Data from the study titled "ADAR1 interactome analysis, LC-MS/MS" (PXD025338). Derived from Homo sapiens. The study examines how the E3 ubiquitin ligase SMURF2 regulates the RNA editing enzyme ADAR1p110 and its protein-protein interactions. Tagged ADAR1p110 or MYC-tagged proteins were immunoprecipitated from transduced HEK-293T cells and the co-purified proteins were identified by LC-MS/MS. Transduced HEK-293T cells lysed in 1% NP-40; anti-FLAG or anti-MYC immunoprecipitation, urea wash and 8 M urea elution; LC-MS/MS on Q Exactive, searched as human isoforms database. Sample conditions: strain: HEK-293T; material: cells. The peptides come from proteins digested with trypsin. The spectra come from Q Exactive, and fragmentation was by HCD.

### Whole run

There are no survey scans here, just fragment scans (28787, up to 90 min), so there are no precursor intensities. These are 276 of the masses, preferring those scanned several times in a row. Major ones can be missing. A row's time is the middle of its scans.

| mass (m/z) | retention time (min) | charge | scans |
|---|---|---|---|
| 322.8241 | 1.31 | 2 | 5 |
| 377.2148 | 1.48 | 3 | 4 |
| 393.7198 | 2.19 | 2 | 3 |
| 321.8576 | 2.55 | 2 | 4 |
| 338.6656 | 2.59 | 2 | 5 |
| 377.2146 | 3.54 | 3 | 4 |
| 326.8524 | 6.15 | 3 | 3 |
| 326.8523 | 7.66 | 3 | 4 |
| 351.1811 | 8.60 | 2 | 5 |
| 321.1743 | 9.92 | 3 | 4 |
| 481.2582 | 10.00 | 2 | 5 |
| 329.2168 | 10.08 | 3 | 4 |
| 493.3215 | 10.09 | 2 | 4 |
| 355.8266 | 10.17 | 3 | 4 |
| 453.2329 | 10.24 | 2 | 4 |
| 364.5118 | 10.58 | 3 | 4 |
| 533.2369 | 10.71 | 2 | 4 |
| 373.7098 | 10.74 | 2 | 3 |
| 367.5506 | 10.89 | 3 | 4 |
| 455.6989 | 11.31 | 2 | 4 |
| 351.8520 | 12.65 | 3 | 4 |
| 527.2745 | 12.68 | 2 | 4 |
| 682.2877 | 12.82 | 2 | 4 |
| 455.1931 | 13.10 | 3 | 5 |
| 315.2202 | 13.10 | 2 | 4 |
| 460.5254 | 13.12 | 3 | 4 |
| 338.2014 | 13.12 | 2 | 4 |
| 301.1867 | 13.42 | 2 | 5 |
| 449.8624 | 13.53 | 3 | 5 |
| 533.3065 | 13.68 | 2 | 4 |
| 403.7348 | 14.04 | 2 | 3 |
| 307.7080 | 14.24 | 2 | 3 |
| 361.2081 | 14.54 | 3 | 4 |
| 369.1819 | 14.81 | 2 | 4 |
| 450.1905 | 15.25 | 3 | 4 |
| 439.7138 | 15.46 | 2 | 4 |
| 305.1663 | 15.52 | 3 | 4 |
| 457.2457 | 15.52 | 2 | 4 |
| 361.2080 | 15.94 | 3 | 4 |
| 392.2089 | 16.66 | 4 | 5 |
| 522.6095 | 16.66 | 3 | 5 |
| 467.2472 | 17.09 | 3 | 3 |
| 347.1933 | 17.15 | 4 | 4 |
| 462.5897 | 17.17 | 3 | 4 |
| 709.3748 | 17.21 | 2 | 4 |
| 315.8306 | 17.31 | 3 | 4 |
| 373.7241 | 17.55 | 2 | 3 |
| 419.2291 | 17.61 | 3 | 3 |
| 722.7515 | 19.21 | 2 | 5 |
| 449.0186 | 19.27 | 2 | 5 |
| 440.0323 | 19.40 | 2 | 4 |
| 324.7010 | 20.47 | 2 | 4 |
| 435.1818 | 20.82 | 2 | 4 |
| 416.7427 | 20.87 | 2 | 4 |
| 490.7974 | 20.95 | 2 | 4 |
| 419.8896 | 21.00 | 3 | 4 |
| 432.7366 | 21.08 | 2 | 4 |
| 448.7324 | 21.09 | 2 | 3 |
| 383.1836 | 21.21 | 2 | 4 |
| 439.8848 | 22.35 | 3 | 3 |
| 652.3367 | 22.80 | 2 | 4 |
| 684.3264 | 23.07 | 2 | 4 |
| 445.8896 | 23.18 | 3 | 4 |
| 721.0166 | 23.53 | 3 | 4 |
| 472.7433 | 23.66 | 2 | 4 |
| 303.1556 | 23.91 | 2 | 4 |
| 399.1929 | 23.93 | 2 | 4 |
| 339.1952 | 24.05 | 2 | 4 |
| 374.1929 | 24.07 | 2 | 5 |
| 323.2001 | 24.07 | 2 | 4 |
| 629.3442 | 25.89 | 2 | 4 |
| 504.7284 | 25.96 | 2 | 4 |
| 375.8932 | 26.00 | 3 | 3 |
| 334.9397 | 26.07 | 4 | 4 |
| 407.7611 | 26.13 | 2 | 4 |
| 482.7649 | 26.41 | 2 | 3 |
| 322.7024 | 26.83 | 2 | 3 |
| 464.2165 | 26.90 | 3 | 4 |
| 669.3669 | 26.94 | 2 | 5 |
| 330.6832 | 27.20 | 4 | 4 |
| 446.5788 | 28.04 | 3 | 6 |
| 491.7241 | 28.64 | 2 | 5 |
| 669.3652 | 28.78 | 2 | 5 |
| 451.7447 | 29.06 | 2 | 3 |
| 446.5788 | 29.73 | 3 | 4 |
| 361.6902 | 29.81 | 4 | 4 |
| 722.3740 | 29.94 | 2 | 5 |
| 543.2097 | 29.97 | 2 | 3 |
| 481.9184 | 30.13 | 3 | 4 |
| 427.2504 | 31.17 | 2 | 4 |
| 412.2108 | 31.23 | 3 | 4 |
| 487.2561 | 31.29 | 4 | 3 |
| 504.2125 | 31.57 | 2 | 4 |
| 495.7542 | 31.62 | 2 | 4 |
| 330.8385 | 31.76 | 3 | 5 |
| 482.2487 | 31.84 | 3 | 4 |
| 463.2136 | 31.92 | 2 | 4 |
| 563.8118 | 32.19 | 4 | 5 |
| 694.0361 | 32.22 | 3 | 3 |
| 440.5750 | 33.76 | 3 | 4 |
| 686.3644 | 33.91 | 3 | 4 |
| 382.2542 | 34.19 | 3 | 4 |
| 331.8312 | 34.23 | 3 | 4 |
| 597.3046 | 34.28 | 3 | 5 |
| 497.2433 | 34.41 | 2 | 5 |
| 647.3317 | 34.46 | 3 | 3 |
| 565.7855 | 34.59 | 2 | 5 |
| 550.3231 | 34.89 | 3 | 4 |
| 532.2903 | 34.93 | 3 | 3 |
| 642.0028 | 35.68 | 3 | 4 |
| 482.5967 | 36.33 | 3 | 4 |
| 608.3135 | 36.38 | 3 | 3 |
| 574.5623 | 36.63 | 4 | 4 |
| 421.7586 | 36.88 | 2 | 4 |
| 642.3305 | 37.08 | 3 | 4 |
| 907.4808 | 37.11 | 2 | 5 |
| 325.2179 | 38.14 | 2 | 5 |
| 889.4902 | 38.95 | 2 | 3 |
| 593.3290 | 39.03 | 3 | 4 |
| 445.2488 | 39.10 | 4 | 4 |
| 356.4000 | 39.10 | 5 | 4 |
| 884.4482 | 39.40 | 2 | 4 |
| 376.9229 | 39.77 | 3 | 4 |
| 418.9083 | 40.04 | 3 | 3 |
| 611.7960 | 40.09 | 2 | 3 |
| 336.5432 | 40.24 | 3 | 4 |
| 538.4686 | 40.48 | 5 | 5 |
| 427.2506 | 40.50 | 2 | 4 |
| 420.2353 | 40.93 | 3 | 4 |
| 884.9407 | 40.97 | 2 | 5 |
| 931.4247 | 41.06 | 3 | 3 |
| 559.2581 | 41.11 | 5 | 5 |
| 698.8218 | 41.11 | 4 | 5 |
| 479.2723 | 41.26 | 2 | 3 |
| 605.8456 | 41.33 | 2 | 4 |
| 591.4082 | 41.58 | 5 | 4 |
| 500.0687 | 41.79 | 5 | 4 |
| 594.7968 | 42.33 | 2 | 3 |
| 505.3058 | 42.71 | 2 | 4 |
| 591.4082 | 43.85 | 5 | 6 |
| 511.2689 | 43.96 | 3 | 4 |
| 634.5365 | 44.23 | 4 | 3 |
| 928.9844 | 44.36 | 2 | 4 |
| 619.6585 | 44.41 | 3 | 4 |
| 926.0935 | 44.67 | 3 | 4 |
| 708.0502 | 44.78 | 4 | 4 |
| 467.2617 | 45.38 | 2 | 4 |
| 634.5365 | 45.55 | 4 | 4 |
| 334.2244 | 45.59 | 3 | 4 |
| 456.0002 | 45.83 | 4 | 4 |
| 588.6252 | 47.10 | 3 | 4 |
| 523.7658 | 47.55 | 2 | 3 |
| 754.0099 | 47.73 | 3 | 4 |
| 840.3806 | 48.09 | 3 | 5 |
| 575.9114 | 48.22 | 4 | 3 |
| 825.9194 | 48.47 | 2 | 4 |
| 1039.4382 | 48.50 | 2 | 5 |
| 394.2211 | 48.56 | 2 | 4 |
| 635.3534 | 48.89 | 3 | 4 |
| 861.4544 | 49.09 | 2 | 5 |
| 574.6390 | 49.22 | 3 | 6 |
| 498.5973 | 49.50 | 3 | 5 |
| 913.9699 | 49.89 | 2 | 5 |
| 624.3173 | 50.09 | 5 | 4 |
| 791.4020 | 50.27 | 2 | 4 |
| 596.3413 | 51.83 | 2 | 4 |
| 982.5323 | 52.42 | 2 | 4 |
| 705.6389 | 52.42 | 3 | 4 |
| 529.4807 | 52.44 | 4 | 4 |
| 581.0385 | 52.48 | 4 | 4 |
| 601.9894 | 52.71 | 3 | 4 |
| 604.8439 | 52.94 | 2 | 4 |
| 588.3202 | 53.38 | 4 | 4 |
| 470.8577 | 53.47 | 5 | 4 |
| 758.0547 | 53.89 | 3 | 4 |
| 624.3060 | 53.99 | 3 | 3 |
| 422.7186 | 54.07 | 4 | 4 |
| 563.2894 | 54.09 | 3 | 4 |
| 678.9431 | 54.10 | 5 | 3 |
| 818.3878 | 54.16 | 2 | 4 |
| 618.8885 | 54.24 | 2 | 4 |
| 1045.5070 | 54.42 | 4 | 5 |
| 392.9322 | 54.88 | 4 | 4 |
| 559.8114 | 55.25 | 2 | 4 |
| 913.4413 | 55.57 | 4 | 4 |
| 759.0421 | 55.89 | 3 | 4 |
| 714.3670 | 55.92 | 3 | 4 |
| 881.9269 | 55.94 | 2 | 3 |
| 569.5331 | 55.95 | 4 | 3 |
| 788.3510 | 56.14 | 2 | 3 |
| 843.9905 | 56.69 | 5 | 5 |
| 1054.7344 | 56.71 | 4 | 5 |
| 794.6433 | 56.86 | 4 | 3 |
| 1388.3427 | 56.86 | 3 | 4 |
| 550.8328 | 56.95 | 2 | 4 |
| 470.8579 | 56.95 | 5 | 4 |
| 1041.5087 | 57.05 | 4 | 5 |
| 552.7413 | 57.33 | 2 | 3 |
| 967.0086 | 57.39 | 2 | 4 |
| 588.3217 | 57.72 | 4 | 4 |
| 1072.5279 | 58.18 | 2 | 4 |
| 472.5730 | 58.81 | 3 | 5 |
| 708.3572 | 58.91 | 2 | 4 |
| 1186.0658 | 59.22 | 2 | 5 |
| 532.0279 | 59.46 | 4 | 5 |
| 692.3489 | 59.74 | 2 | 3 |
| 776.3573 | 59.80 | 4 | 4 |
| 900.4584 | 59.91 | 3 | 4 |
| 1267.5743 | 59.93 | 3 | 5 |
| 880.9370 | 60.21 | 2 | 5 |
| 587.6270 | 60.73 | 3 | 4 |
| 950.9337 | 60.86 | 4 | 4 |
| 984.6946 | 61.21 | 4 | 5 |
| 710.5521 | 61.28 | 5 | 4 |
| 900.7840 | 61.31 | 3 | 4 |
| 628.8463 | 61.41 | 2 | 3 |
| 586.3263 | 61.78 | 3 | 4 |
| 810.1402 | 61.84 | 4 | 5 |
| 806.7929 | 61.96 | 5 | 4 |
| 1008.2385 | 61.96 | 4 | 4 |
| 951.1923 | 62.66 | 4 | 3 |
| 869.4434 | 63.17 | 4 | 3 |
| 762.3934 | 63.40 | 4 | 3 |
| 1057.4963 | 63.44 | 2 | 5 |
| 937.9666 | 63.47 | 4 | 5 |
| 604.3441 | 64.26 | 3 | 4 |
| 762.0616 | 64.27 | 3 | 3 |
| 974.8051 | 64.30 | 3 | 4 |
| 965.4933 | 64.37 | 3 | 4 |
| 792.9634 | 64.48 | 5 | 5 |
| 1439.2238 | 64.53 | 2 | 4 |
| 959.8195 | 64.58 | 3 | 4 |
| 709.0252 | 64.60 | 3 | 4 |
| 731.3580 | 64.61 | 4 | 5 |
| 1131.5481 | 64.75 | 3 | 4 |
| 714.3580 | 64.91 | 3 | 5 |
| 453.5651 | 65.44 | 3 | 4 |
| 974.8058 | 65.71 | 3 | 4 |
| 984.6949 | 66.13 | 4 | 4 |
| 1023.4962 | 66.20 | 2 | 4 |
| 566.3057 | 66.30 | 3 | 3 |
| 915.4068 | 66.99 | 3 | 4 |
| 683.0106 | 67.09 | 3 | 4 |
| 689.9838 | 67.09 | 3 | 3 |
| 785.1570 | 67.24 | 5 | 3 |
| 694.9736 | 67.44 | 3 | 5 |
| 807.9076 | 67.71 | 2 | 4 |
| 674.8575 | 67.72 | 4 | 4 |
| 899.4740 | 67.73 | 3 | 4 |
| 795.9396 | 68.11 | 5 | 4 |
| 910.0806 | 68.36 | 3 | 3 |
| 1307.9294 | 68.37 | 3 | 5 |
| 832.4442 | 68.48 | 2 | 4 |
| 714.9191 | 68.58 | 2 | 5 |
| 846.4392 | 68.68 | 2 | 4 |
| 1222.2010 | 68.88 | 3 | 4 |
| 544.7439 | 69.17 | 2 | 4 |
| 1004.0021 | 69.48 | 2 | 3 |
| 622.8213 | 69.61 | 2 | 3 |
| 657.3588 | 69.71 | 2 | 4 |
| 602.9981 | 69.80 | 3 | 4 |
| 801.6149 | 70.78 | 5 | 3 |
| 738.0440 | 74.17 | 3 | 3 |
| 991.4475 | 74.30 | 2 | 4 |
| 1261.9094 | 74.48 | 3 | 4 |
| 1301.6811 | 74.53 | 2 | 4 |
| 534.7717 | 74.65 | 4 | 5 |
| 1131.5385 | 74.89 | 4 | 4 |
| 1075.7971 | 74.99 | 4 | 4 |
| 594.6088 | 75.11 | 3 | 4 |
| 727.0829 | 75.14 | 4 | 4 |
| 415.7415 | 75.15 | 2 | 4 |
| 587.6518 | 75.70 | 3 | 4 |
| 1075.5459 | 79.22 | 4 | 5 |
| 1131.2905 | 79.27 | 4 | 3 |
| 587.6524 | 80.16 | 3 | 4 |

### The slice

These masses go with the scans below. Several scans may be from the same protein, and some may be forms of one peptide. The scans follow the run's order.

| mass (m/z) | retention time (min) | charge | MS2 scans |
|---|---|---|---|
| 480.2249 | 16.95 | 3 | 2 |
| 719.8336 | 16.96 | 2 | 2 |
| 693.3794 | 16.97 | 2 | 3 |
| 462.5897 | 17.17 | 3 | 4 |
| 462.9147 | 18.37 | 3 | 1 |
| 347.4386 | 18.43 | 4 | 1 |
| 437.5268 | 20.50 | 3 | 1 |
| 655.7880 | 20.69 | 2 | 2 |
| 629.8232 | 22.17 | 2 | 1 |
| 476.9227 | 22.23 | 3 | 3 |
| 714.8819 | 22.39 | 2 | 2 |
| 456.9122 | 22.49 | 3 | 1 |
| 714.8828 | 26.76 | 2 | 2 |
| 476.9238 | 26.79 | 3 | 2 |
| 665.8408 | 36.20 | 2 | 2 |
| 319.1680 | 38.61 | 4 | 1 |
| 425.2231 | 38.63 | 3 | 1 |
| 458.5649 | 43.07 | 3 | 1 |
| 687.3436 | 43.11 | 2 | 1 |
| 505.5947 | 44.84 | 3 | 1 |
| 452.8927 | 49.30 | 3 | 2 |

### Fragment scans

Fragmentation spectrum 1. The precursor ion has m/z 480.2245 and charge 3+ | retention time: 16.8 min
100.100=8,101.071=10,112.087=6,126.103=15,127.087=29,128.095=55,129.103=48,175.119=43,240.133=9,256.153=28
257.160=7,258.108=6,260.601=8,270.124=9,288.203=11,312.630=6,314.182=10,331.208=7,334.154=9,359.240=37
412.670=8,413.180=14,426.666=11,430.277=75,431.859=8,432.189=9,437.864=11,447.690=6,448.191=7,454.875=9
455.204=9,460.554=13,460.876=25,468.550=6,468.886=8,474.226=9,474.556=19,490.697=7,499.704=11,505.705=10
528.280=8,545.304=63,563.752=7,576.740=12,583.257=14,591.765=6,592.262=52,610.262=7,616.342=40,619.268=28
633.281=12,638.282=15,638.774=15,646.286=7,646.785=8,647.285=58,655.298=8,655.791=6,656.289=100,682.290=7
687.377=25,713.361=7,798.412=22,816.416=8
Ion assignments: y1 at 175.119, y2 at 288.203, y3 at 359.240, y4 at 430.277, y5 at 545.304, y6 at 616.342, y7 at 687.377, y12++ at 655.791, b2 at 257.160, b3 at 314.182, b8++ at 447.690, y5-NH3 at 528.280, y12-H2O++ at 646.785, b2-NH3 at 240.133, precursor-H2O+++ at 474.226, int AAD at 258.108, imm(Q) at 101.071, imm(R-NH3) at 112.087
Ranked matches: {"KQGKQEAADAALR and an iron(III) ion in place of three protons (+52.911 Da), position not fixed by the fragments": 0.90}
From: Double-stranded RNA-specific adenosine deaminase (ADAR, P55265)

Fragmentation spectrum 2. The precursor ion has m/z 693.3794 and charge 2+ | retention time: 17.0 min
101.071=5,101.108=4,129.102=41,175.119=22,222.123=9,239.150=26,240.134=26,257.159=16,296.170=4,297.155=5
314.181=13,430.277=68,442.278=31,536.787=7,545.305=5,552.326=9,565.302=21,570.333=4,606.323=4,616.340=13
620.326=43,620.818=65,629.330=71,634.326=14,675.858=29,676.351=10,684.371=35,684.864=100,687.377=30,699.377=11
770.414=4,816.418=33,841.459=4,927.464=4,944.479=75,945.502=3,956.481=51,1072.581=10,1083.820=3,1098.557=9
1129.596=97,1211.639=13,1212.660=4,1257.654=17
Compared with scan 1, this peptide measures about 52.91 Da lighter. The peaks in common include that scan's b2, b3, y1, y4, y5, y6 and y7. Moved by the same mass, divided by the ion's charge: scan 1's y12++ to 629.330.
Ion assignments: y1 at 175.119, y4 at 430.277, y5 at 545.305, y6 at 616.340, y7 at 687.377, y8 at 816.418, y9 at 944.479, y10 at 1072.581, y10++ at 536.787, y11 at 1129.596, y11++ at 565.302, y12 at 1257.654, y12++ at 629.330, b2 at 257.159, b3 at 314.181, b4 at 442.278, b5 at 570.333, b6 at 699.377, b7 at 770.414, b8 at 841.459, b9 at 956.481, b11 at 1098.557, b12 at 1211.639, b12++ at 606.323, y12-H2O++ at 620.326, y12-NH3++ at 620.818, b2-H2O at 239.150, b2-NH3 at 240.134, b3-H2O at 296.170, b3-NH3 at 297.155, b5-H2O at 552.326, a1 at 101.108, precursor-H2O++ at 684.371, precursor-NH3++ at 684.864, imm(Q) at 101.071
Ranked matches: {"KQGKQEAADAALR": 0.99}
From: Double-stranded RNA-specific adenosine deaminase (ADAR, P55265)

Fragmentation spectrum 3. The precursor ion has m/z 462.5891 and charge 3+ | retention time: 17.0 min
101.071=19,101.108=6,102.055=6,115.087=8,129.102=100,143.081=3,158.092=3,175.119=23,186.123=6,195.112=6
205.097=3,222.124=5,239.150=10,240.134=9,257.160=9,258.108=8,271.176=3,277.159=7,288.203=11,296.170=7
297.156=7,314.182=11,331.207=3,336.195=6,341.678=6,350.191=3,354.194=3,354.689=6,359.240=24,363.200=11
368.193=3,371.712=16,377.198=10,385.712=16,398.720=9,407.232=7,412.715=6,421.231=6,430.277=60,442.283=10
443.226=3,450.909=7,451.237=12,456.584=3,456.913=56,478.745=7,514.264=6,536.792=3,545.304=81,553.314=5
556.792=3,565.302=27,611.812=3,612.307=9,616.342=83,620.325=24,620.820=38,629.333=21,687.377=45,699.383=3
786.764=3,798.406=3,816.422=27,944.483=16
Same neutral mass as scan 2, in a different charge state and at about the same time. Recurring here: that scan's y5, y6, y7, y8, y9, y10++, y11++ and y12++.
Ion assignments: y1 at 175.119, y2 at 288.203, y3 at 359.240, y4 at 430.277, y5 at 545.304, y6 at 616.342, y7 at 687.377, y8 at 816.422, y9 at 944.483, y10++ at 536.792, y11++ at 565.302, y12++ at 629.333, b2 at 257.160, b3 at 314.182, b4 at 442.283, b6 at 699.383, b6++ at 350.191, b7++ at 385.712, b8++ at 421.231, b9++ at 478.745, b10++ at 514.264, y1-NH3 at 158.092, y2-NH3 at 271.176, y8-H2O at 798.406, y11-NH3++ at 556.792, y12-H2O++ at 620.325, y12-NH3++ at 620.820, b2-H2O at 239.150, b2-NH3 at 240.134, b3-H2O at 296.170, b3-NH3 at 297.156, b5-NH3 at 553.314, b5-NH3++ at 277.159, b6-NH3++ at 341.678, b7-NH3++ at 377.198, b8-NH3++ at 412.715, a1 at 101.108, precursor-H2O+++ at 456.584, precursor-NH3+++ at 456.913, int AA-CO at 115.087, int AA at 143.081, int GK at 186.123, int QE at 258.108, int GKQE at 443.226, imm(Q) at 101.071, imm(E) at 102.055
Ranked matches: {"KQGKQEAADAALR": 0.99}
From: Double-stranded RNA-specific adenosine deaminase (ADAR, P55265)

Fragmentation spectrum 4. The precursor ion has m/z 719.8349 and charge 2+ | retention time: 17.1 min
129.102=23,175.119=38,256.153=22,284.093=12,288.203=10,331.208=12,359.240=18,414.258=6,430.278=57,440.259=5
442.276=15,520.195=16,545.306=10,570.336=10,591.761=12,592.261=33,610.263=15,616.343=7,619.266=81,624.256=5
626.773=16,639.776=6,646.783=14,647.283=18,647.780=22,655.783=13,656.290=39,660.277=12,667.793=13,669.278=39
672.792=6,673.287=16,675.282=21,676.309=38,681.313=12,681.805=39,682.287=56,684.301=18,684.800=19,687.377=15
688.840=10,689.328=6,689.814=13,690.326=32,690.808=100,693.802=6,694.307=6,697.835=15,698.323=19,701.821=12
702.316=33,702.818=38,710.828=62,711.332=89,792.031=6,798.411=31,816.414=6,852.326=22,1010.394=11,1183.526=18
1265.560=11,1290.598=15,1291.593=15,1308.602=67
The same neutral mass as scan 1, at another charge and at about the same time. Recurring here: scan 1's y1, y2, y3, y4, y5, y6, y7 and y12++.
Ion assignments: y1 at 175.119, y2 at 288.203, y3 at 359.240, y4 at 430.278, y5 at 545.306, y6 at 616.343, y7 at 687.377, y11++ at 591.761, y12++ at 655.783, b4 at 442.276, b5 at 570.336, y12-H2O++ at 646.783, y12-NH3++ at 647.283, b12-NH3++ at 624.256, precursor-H2O++ at 710.828, precursor-NH3++ at 711.332, y12-NH3++ 13C at 647.780
Ranked matches: {"KQGKQEAADAALR and an iron(III) ion in place of three protons (+52.911 Da), position not fixed by the fragments": 0.90}
From: Double-stranded RNA-specific adenosine deaminase (ADAR, P55265)

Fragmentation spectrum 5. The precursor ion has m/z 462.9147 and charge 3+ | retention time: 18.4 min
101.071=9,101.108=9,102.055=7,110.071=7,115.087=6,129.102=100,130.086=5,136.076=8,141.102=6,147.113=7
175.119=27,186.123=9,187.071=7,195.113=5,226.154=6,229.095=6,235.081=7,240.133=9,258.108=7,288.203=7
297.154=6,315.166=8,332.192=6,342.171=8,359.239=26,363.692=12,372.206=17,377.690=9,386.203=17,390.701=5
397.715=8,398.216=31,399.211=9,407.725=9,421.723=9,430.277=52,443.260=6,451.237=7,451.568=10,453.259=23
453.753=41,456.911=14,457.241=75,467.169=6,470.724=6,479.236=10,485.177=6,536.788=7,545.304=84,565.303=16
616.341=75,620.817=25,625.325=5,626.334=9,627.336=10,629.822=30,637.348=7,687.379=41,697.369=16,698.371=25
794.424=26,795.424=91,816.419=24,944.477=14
Against scan 3, the neutral mass is about 0.98 Da heavier. Recurring here: scan 3's y4, y5, y6, y7, y8, y9, y10++ and y11++. Moved by the same mass, divided by the ion's charge: scan 3's b3 to 315.166, b4 to 443.260, b7++ to 386.203, b8++ to 421.723, b9++ to 479.236.
Ion assignments: y1 at 175.119, y2 at 288.203, y3 at 359.239, y4 at 430.277, y5 at 545.304, y6 at 616.341, y7 at 687.379, y8 at 816.419, y9 at 944.477, y10++ at 536.788, y11++ at 565.303, y12++ at 629.822, b3 at 315.166, b4 at 443.260, b7++ at 386.203, b8++ at 421.723, b9++ at 479.236, y12-H2O++ at 620.817, b2-H2O at 240.133, b3-H2O at 297.154, b6-NH3++ at 342.171, b7-NH3++ at 377.690, b9-NH3++ at 470.724, a1 at 101.108, precursor-H2O+++ at 456.911, precursor-NH3+++ at 457.241, int GK at 186.123, int Q(deam)G at 187.071, int QE at 258.108, imm(Q) at 101.071, imm(E) at 102.055
Ranked matches: {"KQ(deam)GKQEAADAALR": 0.99}
From: Double-stranded RNA-specific adenosine deaminase (ADAR, P55265)

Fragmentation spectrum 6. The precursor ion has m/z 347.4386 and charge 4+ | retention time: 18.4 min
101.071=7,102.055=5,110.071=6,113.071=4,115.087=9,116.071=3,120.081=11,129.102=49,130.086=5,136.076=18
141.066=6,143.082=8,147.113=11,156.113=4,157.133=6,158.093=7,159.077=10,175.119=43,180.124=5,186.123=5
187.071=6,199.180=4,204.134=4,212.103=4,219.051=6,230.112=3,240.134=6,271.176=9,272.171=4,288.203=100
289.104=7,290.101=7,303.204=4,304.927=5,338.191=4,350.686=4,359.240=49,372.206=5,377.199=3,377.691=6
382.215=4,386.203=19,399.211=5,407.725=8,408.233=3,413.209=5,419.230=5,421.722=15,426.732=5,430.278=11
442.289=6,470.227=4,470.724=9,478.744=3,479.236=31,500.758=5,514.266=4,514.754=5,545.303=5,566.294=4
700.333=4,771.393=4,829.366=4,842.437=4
The same neutral mass as scan 5, in a different charge state and at about the same time. A modification may sit on another residue here, which would move the fragments between the two sites. Recurring here: scan 5's b7++, b8++, b9++, y1, y2, y3, y4 and y5.
Ion assignments: y1 at 175.119, y2 at 288.203, y3 at 359.240, y3++ at 180.124, y4 at 430.278, y5 at 545.303, b6++ at 350.686, b7 at 771.393, b7++ at 386.203, b8 at 842.437, b8++ at 421.722, b9++ at 479.236, b10++ at 514.754, y1-NH3 at 158.093, y2-NH3 at 271.176, b2-NH3 at 240.134, b2-H2O++ at 120.081, b7-H2O++ at 377.199, b7-NH3++ at 377.691, b8-NH3++ at 413.209, b9-H2O++ at 470.227, b9-NH3++ at 470.724, int AA-CO at 115.087, int AA at 143.082, int AD-CO at 159.077, int GK at 186.123, int AD at 187.071, imm(Q) at 101.071, imm(E) at 102.055
Ranked matches: {"KQGKQ(deam)EAADAALR": 0.55, "KQ(deam)GKQEAADAALR": 0.40}
From: Double-stranded RNA-specific adenosine deaminase (ADAR, P55265)

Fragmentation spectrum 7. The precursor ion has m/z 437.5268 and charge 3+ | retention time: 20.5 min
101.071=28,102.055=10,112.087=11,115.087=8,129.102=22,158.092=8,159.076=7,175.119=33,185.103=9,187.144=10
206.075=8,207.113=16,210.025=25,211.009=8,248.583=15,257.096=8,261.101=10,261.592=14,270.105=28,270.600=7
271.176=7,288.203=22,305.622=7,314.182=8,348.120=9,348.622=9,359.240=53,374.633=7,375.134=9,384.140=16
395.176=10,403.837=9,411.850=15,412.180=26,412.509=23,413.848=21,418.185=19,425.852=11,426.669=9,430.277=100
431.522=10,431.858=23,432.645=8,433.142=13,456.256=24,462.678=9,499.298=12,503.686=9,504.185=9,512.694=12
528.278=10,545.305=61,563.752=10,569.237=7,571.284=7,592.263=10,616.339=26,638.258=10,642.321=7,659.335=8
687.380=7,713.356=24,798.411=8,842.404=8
Against scan 1, this peptide measures about 128.09 Da lighter. Shared peaks include that scan's y1, y2, y3, y4, y5, y6 and y7.
Ion assignments: y1 at 175.119, y2 at 288.203, y3 at 359.240, y4 at 430.277, y5 at 545.305, y6 at 616.339, y7 at 687.380, b3 at 314.182, b6++ at 348.120, y2-NH3 at 271.176, y5-NH3 at 528.278, b7-H2O++ at 374.633, a1 at 101.071, a2 at 158.092, precursor-H2O+++ at 431.522, imm(R-NH3) at 112.087
Ranked matches: {"QGKQEAADAALR + an iron(III) ion in place of three protons (+52.911 Da) (site open)": 0.90}
From: Double-stranded RNA-specific adenosine deaminase (ADAR, P55265)

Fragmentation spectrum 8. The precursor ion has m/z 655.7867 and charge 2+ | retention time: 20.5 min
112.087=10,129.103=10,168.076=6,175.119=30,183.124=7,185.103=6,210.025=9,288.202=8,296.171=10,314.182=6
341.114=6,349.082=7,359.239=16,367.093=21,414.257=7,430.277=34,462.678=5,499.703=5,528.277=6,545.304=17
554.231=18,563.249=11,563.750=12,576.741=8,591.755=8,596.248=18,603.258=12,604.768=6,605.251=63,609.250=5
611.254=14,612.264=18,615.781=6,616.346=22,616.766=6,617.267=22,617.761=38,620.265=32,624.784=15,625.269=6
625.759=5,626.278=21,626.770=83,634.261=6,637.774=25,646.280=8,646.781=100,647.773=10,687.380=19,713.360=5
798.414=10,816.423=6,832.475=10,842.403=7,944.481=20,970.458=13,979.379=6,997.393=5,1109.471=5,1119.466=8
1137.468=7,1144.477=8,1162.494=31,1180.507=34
Same neutral mass as scan 7, in a different charge state and at about the same time. Recurring here: scan 7's b3, y1, y2, y3, y4, y5, y6 and y7.
Ion assignments: y1 at 175.119, y2 at 288.202, y3 at 359.239, y4 at 430.277, y5 at 545.304, y6 at 616.346, y7 at 687.380, y9 at 997.393, y10++ at 563.249, y11++ at 591.755, b3 at 314.182, y5-NH3 at 528.277, y9-H2O at 979.379, b2-H2O at 168.076, b3-H2O at 296.171, precursor-H2O++ at 646.781, imm(R-NH3) at 112.087, y10++ 13C at 563.750
Ranked matches: {"QGKQEAADAALR with an iron(III) ion in place of three protons (+52.911 Da); the site is not settled": 0.90}
From: Double-stranded RNA-specific adenosine deaminase (ADAR, P55265)

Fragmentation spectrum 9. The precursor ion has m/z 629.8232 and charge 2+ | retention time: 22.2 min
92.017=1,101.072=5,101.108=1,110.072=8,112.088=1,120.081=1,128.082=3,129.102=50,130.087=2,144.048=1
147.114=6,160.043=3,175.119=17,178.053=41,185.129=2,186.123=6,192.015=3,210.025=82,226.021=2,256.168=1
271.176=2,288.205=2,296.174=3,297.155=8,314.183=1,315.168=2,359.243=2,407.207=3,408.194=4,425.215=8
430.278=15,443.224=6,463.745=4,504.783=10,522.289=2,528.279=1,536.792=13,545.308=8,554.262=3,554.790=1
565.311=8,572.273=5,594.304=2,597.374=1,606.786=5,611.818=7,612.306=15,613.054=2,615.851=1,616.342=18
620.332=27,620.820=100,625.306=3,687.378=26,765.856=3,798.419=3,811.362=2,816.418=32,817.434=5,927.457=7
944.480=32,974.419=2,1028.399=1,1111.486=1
Against scan 5, this peptide measures about 128.09 Da lighter. Shared peaks include scan 5's y4, y5, y6, y7, y8, y9, y10++ and y11++. Moved by the same mass: that scan's b4 to 315.168 (b3 here).
Ion assignments: y1 at 175.119, y2 at 288.205, y3 at 359.243, y4 at 430.278, y5 at 545.308, y6 at 616.342, y7 at 687.378, y8 at 816.418, y9 at 944.480, y10++ at 536.792, y11++ at 565.311, b3 at 315.168, b4 at 443.224, b5 at 572.273, y2-NH3 at 271.176, y5-NH3 at 528.279, y8-H2O at 798.419, y9-NH3 at 927.457, y9-H2O++ at 463.745, b3-H2O at 297.155, b4-H2O at 425.215, b5-H2O at 554.262, b6-H2O at 625.306, b8-H2O at 811.362, precursor-H2O++ at 620.820, int AL at 185.129, int GK at 186.123, int AAL at 256.168, int GKQ at 314.183, imm(Q) at 101.072, imm(K) at 101.108, imm(R-NH3) at 112.088
Ranked matches: {"Q(deam)GKQEAADAALR": 0.99}
From: Double-stranded RNA-specific adenosine deaminase (ADAR, P55265)

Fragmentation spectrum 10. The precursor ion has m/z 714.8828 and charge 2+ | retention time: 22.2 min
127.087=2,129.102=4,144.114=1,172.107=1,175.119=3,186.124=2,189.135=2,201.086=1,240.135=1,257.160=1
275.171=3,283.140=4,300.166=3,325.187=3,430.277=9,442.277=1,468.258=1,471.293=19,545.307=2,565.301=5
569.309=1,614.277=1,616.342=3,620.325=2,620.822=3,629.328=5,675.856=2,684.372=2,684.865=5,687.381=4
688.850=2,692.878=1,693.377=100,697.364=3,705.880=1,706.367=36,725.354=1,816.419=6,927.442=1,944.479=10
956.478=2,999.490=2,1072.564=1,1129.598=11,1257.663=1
Relative to scan 3, this peptide measures about 43.01 Da heavier. Shared peaks include that scan's y4, y5, y6, y7, y8, y9, y11++ and y12++. Shifted by that mass: that scan's b2 to 300.166.
Ion assignments: y1 at 175.119, y4 at 430.277, y5 at 545.307, y6 at 616.342, y7 at 687.381, y8 at 816.419, y9 at 944.479, y10 at 1072.564, y11 at 1129.598, y11++ at 565.301, y12 at 1257.663, y12++ at 629.328, b1 at 172.107, b2 at 300.166, b9 at 999.490, y9-NH3 at 927.442, y12-H2O++ at 620.325, y12-NH3++ at 620.822, b2-NH3 at 283.140, b4-NH3 at 468.258, b6-NH3 at 725.354, a1 at 144.114, precursor-H2O++ at 705.880, precursor-NH3++ at 706.367, int GK at 186.124, int EA at 201.086, int KQ at 257.160
Ranked matches: {"(carb)-KQGKQEAADAALR": 0.50, "K(carb)QGKQEAADAALR": 0.35}
From: Double-stranded RNA-specific adenosine deaminase (ADAR, P55265)

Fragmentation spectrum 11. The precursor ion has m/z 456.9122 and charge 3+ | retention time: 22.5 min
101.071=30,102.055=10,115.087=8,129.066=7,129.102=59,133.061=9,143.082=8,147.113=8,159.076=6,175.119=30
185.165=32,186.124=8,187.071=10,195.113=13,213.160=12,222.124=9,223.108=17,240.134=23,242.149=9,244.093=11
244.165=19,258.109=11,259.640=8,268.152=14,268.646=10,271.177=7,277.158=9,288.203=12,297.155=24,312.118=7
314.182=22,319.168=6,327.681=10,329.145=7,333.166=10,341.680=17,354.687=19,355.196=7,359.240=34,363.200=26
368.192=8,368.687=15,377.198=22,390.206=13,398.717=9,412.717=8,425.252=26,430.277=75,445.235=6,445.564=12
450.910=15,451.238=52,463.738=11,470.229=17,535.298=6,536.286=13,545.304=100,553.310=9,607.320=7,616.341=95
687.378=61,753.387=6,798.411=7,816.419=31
Against scan 2, this peptide measures about 17.03 Da lighter. Recurring here: that scan's y1, y4, y5, y6, y7 and y8. Shifted by that mass: that scan's b2 to 240.134, b3 to 297.155, b4 to 425.252, b5 to 553.310, b7 to 753.387.
Ion assignments: y1 at 175.119, y2 at 288.203, y3 at 359.240, y4 at 430.277, y5 at 545.304, y6 at 616.341, y7 at 687.378, y8 at 816.419, b2 at 240.134, b3 at 297.155, b4 at 425.252, b5 at 553.310, b5++ at 277.158, b6++ at 341.680, b7 at 753.387, b7++ at 377.198, b8++ at 412.717, b9++ at 470.229, y2-NH3 at 271.177, y8-H2O at 798.411, y9-H2O++ at 463.738, b2-H2O at 222.124, b2-NH3 at 223.108, b5-H2O at 535.298, b5-NH3 at 536.286, b5-H2O++ at 268.152, b5-NH3++ at 268.646, b6-NH3++ at 333.166, b7-H2O++ at 368.192, b7-NH3++ at 368.687, precursor-H2O+++ at 450.910, precursor-NH3+++ at 451.238, int AA-CO at 115.087, int AA at 143.082, int AD-CO at 159.076, int GK at 186.124, int AD at 187.071, int QE at 258.109, int GKQ at 314.182, int QEA at 329.145, imm(Q) at 101.071, imm(E) at 102.055
Ranked matches: {"KQ(-nh3)GKQEAADAALR": 0.70, "none of these": 0.30}
From: Double-stranded RNA-specific adenosine deaminase (ADAR, P55265), if the peptide is right

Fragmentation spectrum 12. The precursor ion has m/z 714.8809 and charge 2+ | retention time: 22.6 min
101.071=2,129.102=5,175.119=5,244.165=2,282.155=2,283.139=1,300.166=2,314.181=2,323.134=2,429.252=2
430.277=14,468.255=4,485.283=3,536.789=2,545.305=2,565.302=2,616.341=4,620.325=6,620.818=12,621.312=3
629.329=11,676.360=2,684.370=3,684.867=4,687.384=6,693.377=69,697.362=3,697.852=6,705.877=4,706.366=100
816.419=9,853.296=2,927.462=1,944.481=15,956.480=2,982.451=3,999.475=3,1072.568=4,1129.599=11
Relative to scan 3, the neutral mass is about 43.00 Da heavier. Shared peaks include that scan's y5, y6, y7, y8, y9, y10++, y11++ and y12++. Shifted by that mass: scan 3's b2 to 300.166, b4 to 485.283.
Ion assignments: y1 at 175.119, y4 at 430.277, y5 at 545.305, y6 at 616.341, y7 at 687.384, y8 at 816.419, y9 at 944.481, y10 at 1072.568, y10++ at 536.789, y11 at 1129.599, y11++ at 565.302, y12++ at 629.329, b2 at 300.166, b4 at 485.283, b9 at 999.475, y9-NH3 at 927.462, y12-H2O++ at 620.325, y12-NH3++ at 620.818, b2-H2O at 282.155, b2-NH3 at 283.139, b4-NH3 at 468.255, b9-NH3 at 982.451, precursor-H2O++ at 705.877, precursor-NH3++ at 706.366, int QGK at 314.181, imm(Q) at 101.071
Ranked matches: {"(carb)-KQGKQEAADAALR": 0.65, "K(carb)QGKQEAADAALR": 0.25}
From: Double-stranded RNA-specific adenosine deaminase (ADAR, P55265)

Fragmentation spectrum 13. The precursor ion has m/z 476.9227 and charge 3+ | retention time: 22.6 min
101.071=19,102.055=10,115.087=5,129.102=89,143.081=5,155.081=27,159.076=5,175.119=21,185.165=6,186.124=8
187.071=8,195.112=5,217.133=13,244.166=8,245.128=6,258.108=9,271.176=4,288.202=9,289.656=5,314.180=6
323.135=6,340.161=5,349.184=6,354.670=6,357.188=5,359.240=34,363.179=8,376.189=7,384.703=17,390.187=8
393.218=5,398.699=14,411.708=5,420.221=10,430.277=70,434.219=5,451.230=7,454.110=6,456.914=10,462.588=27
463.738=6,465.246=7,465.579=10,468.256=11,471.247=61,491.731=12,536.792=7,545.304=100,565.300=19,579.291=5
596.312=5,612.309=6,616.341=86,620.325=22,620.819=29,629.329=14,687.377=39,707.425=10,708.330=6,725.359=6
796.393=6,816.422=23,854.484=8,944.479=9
Compared with scan 3, this peptide measures about 43.00 Da heavier. Shared peaks include that scan's y5, y6, y7, y8, y9, y10++, y11++ and y12++. Shifted by that mass: that scan's b3 to 357.188.
Ion assignments: y1 at 175.119, y2 at 288.202, y3 at 359.240, y4 at 430.277, y5 at 545.304, y6 at 616.341, y7 at 687.377, y8 at 816.422, y9 at 944.479, y10++ at 536.792, y11++ at 565.300, y12++ at 629.329, b3 at 357.188, y2-NH3 at 271.176, y9-H2O++ at 463.738, y12-H2O++ at 620.325, y12-NH3++ at 620.819, b3-NH3 at 340.161, b4-NH3 at 468.256, b5-NH3 at 596.312, b6-NH3 at 725.359, b6-NH3++ at 363.179, b7-NH3 at 796.393, b7-NH3++ at 398.699, b8-NH3++ at 434.219, b9-NH3++ at 491.731, precursor-NH3+++ at 471.247, int AA-CO at 115.087, int AA at 143.081, int AD-CO at 159.076, int GK at 186.124, int AD at 187.071, int QE at 258.108, int QGK at 314.180, imm(Q) at 101.071, imm(E) at 102.055
Ranked matches: {"(carb)-KQGKQEAADAALR": 0.80, "K(carb)QGKQEAADAALR": 0.10}
From: Double-stranded RNA-specific adenosine deaminase (ADAR, P55265)

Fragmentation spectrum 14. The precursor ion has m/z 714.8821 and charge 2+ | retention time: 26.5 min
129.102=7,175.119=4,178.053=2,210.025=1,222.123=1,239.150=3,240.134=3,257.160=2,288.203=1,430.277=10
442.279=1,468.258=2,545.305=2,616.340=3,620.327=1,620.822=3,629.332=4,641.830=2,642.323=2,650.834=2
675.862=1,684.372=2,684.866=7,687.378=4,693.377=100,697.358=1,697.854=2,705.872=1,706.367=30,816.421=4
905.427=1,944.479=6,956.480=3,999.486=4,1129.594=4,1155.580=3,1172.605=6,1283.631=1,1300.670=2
Relative to scan 3, this peptide measures about 43.00 Da heavier. Recurring here: scan 3's y1, y2, y4, y5, y6, y7, y8 and y9. Moved by the same mass, divided by the ion's charge: that scan's y12++ to 650.834.
Ion assignments: y1 at 175.119, y2 at 288.203, y4 at 430.277, y5 at 545.305, y6 at 616.340, y7 at 687.378, y8 at 816.421, y9 at 944.479, y11 at 1172.605, y12 at 1300.670, y12++ at 650.834, b2 at 257.160, b9 at 999.486, y11-NH3 at 1155.580, y12-NH3 at 1283.631, y12-H2O++ at 641.830, y12-NH3++ at 642.323, b2-H2O at 239.150, b2-NH3 at 240.134, b4-NH3 at 468.258, precursor-H2O++ at 705.872, precursor-NH3++ at 706.367
Ranked matches: {"KQGK(carb)QEAADAALR": 0.85, "none of these": 0.15}
From: Double-stranded RNA-specific adenosine deaminase (ADAR, P55265)

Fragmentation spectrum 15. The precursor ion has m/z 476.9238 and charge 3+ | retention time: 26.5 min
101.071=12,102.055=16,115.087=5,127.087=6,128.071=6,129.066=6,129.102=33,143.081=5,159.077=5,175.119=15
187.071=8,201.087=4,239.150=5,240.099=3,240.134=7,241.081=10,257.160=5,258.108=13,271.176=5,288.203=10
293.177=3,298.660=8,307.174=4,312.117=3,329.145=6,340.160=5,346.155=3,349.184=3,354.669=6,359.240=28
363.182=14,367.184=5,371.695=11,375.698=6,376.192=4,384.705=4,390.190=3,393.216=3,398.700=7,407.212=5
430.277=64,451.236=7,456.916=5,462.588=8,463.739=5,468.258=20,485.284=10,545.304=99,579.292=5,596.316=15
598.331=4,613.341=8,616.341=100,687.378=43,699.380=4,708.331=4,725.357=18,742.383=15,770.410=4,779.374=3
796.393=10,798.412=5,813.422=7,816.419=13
Same neutral mass as scan 14, at another charge and at about the same time. Recurring here: that scan's b2, y1, y2, y4, y5, y6, y7 and y8.
Ion assignments: y1 at 175.119, y2 at 288.203, y3 at 359.240, y4 at 430.277, y5 at 545.304, y6 at 616.341, y7 at 687.378, y8 at 816.419, b2 at 257.160, b4 at 485.284, b5 at 613.341, b5++ at 307.174, b6 at 742.383, b6++ at 371.695, b7 at 813.422, b7++ at 407.212, y2-NH3 at 271.176, y6-H2O at 598.331, y8-H2O at 798.412, y9-H2O++ at 463.739, b2-H2O at 239.150, b2-NH3 at 240.134, b4-NH3 at 468.258, b5-NH3 at 596.316, b5-NH3++ at 298.660, b6-NH3 at 725.357, b6-NH3++ at 363.182, b7-NH3 at 796.393, b7-NH3++ at 398.700, int AA-CO at 115.087, int AA at 143.081, int AD-CO at 159.077, int AD at 187.071, int EA at 201.087, int QE-H2O at 240.099, int QE at 258.108, int QEA at 329.145, imm(Q) at 101.071, imm(E) at 102.055
Ranked matches: {"KQGK(carb)QEAADAALR": 0.90}
From: Double-stranded RNA-specific adenosine deaminase (ADAR, P55265)

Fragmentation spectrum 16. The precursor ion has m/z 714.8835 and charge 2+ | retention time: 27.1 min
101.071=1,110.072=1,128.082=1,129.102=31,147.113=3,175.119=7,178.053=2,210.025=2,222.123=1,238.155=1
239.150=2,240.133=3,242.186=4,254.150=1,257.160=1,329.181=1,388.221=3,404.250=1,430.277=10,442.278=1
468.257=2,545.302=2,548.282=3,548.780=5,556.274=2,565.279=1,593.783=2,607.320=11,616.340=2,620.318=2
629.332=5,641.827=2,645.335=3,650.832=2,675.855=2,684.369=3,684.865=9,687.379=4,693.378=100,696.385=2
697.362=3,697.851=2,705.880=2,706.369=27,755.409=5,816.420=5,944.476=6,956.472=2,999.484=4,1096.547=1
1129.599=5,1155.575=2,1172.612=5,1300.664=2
Same precursor as scan 14. Shared peaks include that scan's y4, y5, y6, y7, y8, y9, y12 and y12++.
Ion assignments: y1 at 175.119, y4 at 430.277, y5 at 545.302, y6 at 616.340, y7 at 687.379, y8 at 816.420, y9 at 944.476, y12 at 1300.664, y12++ at 650.832, b2 at 257.160, b9 at 999.484, y11-NH3 at 1155.575, y12-H2O++ at 641.827, b2-H2O at 239.150, b2-NH3 at 240.133, b4-NH3 at 468.257, precursor-H2O++ at 705.880, precursor-NH3++ at 706.369, imm(Q) at 101.071
Ranked matches: {"KQGK(carb)QEAADAALR": 0.80, "none of these": 0.20}
From: Double-stranded RNA-specific adenosine deaminase (ADAR, P55265), if the peptide is right

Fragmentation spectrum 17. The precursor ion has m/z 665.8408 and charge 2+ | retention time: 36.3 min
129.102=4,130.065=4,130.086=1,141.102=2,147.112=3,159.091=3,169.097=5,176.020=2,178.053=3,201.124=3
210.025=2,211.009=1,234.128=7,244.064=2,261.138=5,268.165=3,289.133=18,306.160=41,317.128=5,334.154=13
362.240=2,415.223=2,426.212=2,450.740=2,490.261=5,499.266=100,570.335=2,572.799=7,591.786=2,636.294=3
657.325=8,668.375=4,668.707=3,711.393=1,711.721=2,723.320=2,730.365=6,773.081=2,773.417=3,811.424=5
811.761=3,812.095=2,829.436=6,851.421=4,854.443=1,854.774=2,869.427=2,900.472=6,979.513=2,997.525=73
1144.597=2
Ion assignments: y1 at 147.112, y3 at 362.240, y5 at 570.335, y6 at 730.365, y7 at 829.436, y7++ at 415.223, y8 at 900.472, y8++ at 450.740, y9 at 997.525, y9++ at 499.266, y10 at 1144.597, y10++ at 572.799, b2 at 334.154, y1-H2O at 129.102, y1-NH3 at 130.086, y7-H2O at 811.424, y9-H2O at 979.513, y9-H2O++ at 490.261, a2 at 306.160, precursor-NH3++ at 657.325, int PA-CO at 141.102, int PA at 169.097, int PAV at 268.165, int PAVC(cam)AH at 636.294, imm(W) at 159.091
Ranked matches: {"WFPAVC(cam)AHSKK": 0.99}
From: Double-stranded RNA-specific adenosine deaminase (ADAR, P55265)

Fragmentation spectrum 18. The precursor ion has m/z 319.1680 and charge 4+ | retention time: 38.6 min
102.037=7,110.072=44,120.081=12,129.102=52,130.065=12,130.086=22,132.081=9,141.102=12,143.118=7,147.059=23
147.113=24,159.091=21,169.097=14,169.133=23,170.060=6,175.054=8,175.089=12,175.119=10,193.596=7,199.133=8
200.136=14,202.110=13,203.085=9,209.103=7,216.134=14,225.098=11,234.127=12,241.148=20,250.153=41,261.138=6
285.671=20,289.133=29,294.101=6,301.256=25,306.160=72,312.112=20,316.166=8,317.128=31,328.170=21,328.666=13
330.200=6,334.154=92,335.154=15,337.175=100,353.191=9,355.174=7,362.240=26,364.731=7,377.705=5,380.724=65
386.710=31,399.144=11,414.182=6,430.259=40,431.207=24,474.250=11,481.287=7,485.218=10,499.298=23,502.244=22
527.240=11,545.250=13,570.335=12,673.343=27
Relative to scan 17, this peptide measures about 57.02 Da lighter. Shared peaks include that scan's b2, y1, y3 and y5. Moved by the same mass, divided by the ion's charge: scan 17's y6 to 673.343, y7++ to 386.710.
Ion assignments: y1 at 147.113, y3 at 362.240, y4 at 499.298, y4++ at 250.153, y5 at 570.335, y5++ at 285.671, y6 at 673.343, y6++ at 337.175, y7++ at 386.710, b2 at 334.154, b3 at 431.207, b4 at 502.244, y1-H2O at 129.102, y1-NH3 at 130.086, y4-H2O at 481.287, y4-H2O++ at 241.148, y6-H2O++ at 328.170, y6-NH3++ at 328.666, y7-H2O++ at 377.705, a2 at 306.160, a4 at 474.250, int PA-CO at 141.102, int CA-CO at 147.059, int PA at 169.097, int CA at 175.054, int VC-CO at 175.089, int VC at 203.085, int AH at 209.103, int SK at 216.134, int HS at 225.098, int CAH at 312.112, int FPA at 316.166, int HSK at 353.191, int CAHS at 399.144, imm(H) at 110.072, imm(F) at 120.081, imm(W) at 159.091
Ranked matches: {"WFPAVCAHSKK": 0.99}
From: Double-stranded RNA-specific adenosine deaminase (ADAR, P55265)

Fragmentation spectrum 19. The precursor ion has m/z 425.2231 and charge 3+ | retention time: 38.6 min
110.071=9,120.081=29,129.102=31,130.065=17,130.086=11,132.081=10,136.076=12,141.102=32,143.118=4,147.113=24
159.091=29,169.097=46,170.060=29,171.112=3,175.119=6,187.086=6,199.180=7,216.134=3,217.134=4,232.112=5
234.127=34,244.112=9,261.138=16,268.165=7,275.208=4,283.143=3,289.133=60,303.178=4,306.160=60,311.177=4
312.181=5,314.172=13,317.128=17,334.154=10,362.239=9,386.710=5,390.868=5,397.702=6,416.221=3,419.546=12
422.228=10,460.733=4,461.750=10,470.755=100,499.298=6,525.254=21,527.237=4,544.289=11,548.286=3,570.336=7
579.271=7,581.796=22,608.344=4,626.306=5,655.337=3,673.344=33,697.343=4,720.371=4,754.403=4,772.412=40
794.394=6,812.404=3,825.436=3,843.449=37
The same neutral mass as scan 18, in a different charge state and at about the same time. Shared peaks include that scan's b2, y1, y3, y4, y5, y6 and y7++.
Ion assignments: y1 at 147.113, y2 at 275.208, y3 at 362.239, y4 at 499.298, y5 at 570.336, y6 at 673.344, y7 at 772.412, y7++ at 386.710, y8 at 843.449, y8++ at 422.228, y9++ at 470.755, y9+++ at 314.172, y10++ at 544.289, b2 at 334.154, y1-H2O at 129.102, y1-NH3 at 130.086, y6-H2O at 655.337, y7-H2O at 754.403, y8-H2O at 825.436, y9-H2O++ at 461.750, a2 at 306.160, precursor-NH3+++ at 419.546, int PA-CO at 141.102, int AV-CO at 143.118, int PA at 169.097, int AV at 171.112, int SK at 216.134, int PAV at 268.165, int PAVCAH at 579.271, imm(H) at 110.071, imm(F) at 120.081, imm(W) at 159.091
Ranked matches: {"WFPAVCAHSKK": 0.99}
From: Double-stranded RNA-specific adenosine deaminase (ADAR, P55265)

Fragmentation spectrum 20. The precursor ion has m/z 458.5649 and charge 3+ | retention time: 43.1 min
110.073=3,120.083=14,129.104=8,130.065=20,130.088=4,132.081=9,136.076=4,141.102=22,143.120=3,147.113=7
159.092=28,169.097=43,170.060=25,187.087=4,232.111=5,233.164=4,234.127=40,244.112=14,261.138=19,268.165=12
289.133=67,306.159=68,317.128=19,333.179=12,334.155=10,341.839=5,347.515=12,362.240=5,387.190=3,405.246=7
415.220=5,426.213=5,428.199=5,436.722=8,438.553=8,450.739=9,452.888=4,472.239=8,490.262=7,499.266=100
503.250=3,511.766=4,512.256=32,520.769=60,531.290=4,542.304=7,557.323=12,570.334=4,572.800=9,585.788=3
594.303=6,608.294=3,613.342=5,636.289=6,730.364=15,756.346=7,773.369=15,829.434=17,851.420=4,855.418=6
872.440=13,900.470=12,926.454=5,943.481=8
Compared with scan 17, the neutral mass is about 43.01 Da heavier. The peaks in common include scan 17's b2 and y1. Moved by the same mass, divided by the ion's charge: scan 17's y3 to 405.246, y5 to 613.342, y6 to 773.369, y7 to 872.440, y7++ to 436.722.
Ion assignments: y1 at 147.113, y3 at 405.246, y4 at 542.304, y5 at 613.342, y6 at 773.369, y6++ at 387.190, y7 at 872.440, y7++ at 436.722, y8 at 943.481, y8++ at 472.239, y9++ at 520.769, y9+++ at 347.515, y10++ at 594.303, b2 at 334.155, y1-H2O at 129.104, y1-NH3 at 130.088, y6-NH3 at 756.346, y7-NH3 at 855.418, y8-NH3 at 926.454, y9-H2O++ at 511.766, y9-NH3++ at 512.256, y10-NH3++ at 585.788, a2 at 306.159, precursor-NH3+++ at 452.888, int PAV at 268.165, int PAVC(cam)AH at 636.289, imm(H) at 110.073, imm(F) at 120.083, imm(W) at 159.092
Ranked matches: {"WFPAVC(cam)AHSK(carb)K": 0.85, "none of these": 0.15}
From: Double-stranded RNA-specific adenosine deaminase (ADAR, P55265)

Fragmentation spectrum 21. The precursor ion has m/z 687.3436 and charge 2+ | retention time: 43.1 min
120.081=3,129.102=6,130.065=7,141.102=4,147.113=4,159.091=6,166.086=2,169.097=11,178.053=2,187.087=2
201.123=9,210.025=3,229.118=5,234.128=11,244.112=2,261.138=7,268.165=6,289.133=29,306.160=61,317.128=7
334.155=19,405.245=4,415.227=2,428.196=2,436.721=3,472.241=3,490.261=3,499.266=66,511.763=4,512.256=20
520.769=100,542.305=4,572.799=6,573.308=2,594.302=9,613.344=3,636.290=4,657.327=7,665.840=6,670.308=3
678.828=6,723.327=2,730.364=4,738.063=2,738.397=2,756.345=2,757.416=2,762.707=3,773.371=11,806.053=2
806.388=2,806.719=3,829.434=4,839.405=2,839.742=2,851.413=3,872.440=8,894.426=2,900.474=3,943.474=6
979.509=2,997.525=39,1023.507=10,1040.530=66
Same neutral mass as scan 20, in a different charge state and at about the same time. Shared peaks include that scan's y5, y6, y7, y7++, y8, y8++, y9++ and y10++.
Ion assignments: y1 at 147.113, y3 at 405.245, y4 at 542.305, y5 at 613.344, y6 at 773.371, y7 at 872.440, y7++ at 436.721, y8 at 943.474, y8++ at 472.241, y9 at 1040.530, y9++ at 520.769, y10++ at 594.302, b2 at 334.155, y1-H2O at 129.102, y6-NH3 at 756.345, y9-NH3 at 1023.507, y9-H2O++ at 511.763, y9-NH3++ at 512.256, a2 at 306.160, precursor-NH3++ at 678.828, int PA-CO at 141.102, int PA at 169.097, int PAV at 268.165, int PAVC(cam) at 428.196, int PAVC(cam)AH at 636.290, imm(F) at 120.081, imm(W) at 159.091
Ranked matches: {"WFPAVC(cam)AHSK(carb)K": 0.85, "none of these": 0.15}
From: Double-stranded RNA-specific adenosine deaminase (ADAR, P55265)

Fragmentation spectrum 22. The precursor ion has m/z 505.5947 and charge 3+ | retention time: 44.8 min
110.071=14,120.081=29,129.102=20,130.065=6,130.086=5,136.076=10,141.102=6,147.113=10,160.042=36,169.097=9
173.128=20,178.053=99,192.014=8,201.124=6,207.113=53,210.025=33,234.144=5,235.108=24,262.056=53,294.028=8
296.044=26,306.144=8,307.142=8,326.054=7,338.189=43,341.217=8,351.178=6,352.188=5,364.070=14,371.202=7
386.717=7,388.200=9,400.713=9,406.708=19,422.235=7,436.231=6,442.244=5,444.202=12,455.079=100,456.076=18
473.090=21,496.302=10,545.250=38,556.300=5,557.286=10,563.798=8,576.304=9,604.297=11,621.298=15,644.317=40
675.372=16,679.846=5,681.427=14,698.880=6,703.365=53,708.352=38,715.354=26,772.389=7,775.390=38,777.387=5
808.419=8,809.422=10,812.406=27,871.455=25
Ion assignments: y1 at 147.113, y2 at 234.144, y3 at 371.202, y4 at 442.244, y5 at 545.250, y6 at 644.317, y7 at 715.354, y8 at 812.406, y8++ at 406.708, y12++ at 679.846, y13++ at 708.352, b5 at 556.300, b6 at 703.365, b6++ at 352.188, b7++ at 400.713, b8 at 871.455, b8++ at 436.231, y1-NH3 at 130.086, a2 at 129.102, a6 at 675.372, imm(H) at 110.071, imm(F) at 120.081
Ranked matches: {"VGGRWFPAVCAHSK": 0.99}
From: Double-stranded RNA-specific adenosine deaminase (ADAR, P55265)

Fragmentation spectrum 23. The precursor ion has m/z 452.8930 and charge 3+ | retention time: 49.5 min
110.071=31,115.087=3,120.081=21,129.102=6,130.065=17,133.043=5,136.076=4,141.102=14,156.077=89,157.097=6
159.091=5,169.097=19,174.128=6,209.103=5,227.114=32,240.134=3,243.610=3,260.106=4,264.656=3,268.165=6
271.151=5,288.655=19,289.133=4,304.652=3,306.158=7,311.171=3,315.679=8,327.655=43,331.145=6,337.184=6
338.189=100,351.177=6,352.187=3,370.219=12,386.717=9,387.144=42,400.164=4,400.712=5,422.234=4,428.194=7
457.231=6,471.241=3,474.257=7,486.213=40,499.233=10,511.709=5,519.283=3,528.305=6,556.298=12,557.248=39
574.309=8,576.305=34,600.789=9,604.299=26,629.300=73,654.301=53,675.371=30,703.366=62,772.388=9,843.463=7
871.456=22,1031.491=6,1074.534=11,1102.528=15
Relative to scan 22, this peptide measures about 158.11 Da lighter. Recurring here: that scan's b5, b6, b6++, b7++ and b8. Moved by the same mass, divided by the ion's charge: scan 22's y5 to 387.144 (y3 here), y6 to 486.213 (y4 here), y7 to 557.248 (y5 here), y8 to 654.301 (y6 here), y8++ to 327.655 (y6++ here).
Ion assignments: y1 at 156.077, y2 at 227.114, y3 at 387.144, y4 at 486.213, y4++ at 243.610, y5 at 557.248, y6 at 654.301, y6++ at 327.655, y10++ at 600.789, y11++ at 629.300, b2 at 157.097, b4 at 370.219, b5 at 556.298, b6 at 703.366, b6++ at 352.187, b7++ at 400.712, b8 at 871.456, y2-H2O at 209.103, a2 at 129.102, a5 at 528.305, a6 at 675.371, a8 at 843.463, int PA-CO at 141.102, int PA at 169.097, int VC(cam) at 260.106, int PAV at 268.165, int GGR at 271.151, int AVC(cam) at 331.145, int PAVC(cam) at 428.194, int GGRW at 457.231, int PAVC(cam)A at 499.233, imm(H) at 110.071, imm(F) at 120.081, imm(C(cam)) at 133.043, imm(W) at 159.091
Ranked matches: {"VGGRWFPAVC(cam)AH": 0.99}
From: Double-stranded RNA-specific adenosine deaminase (ADAR, P55265)

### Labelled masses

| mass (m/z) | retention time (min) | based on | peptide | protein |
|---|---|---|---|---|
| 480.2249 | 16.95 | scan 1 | KQGKQEAADAALR, carrying an iron(III) ion in place of three protons (+52.911 Da) at an undetermined site | ADAR |
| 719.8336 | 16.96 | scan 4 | KQGKQEAADAALR + an iron(III) ion in place of three protons (+52.911 Da) (site open) | ADAR |
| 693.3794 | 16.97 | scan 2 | KQGKQEAADAALR | ADAR |
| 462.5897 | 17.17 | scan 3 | KQGKQEAADAALR | ADAR |
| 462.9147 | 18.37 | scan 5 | KQ(deam)GKQEAADAALR | ADAR |
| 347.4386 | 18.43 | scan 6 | KQGKQ(deam)EAADAALR (site uncertain) | ADAR |
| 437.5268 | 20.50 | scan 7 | QGKQEAADAALR, carrying an iron(III) ion in place of three protons (+52.911 Da) at an undetermined site | ADAR |
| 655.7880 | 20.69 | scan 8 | QGKQEAADAALR plus an iron(III) ion in place of three protons (+52.911 Da), site not determined | ADAR |
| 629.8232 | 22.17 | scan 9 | Q(deam)GKQEAADAALR | ADAR |
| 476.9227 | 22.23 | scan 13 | (carb)-KQGKQEAADAALR (site uncertain) | ADAR |
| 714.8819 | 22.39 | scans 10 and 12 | (carb)-KQGKQEAADAALR (site uncertain) | ADAR |
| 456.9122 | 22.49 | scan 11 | KQ(-nh3)GKQEAADAALR (uncertain) | ADAR, if the peptide is right |
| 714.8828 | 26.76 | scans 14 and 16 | KQGK(carb)QEAADAALR | ADAR |
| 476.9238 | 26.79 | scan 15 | KQGK(carb)QEAADAALR | ADAR |
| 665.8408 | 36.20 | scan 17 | WFPAVC(cam)AHSKK | ADAR |
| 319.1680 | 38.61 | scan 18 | WFPAVCAHSKK | ADAR |
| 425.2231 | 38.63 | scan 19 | WFPAVCAHSKK | ADAR |
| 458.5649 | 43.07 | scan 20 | WFPAVC(cam)AHSK(carb)K | ADAR |
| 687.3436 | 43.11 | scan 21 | WFPAVC(cam)AHSK(carb)K | ADAR |
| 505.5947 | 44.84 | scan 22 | VGGRWFPAVCAHSK | ADAR |
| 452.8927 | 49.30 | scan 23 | VGGRWFPAVC(cam)AH | ADAR |

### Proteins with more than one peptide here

- Scans 1, 2, 3, 4, 5, 6, 7, 8, 9, 10, 12, 13, 14, 15, 17, 18, 19, 20, 21, 22 and 23: 5 peptides of Double-stranded RNA-specific adenosine deaminase (ADAR, P55265). These scans cover residues 764-790 of its 1226 residues. Scans 11 and 16 may belong here too.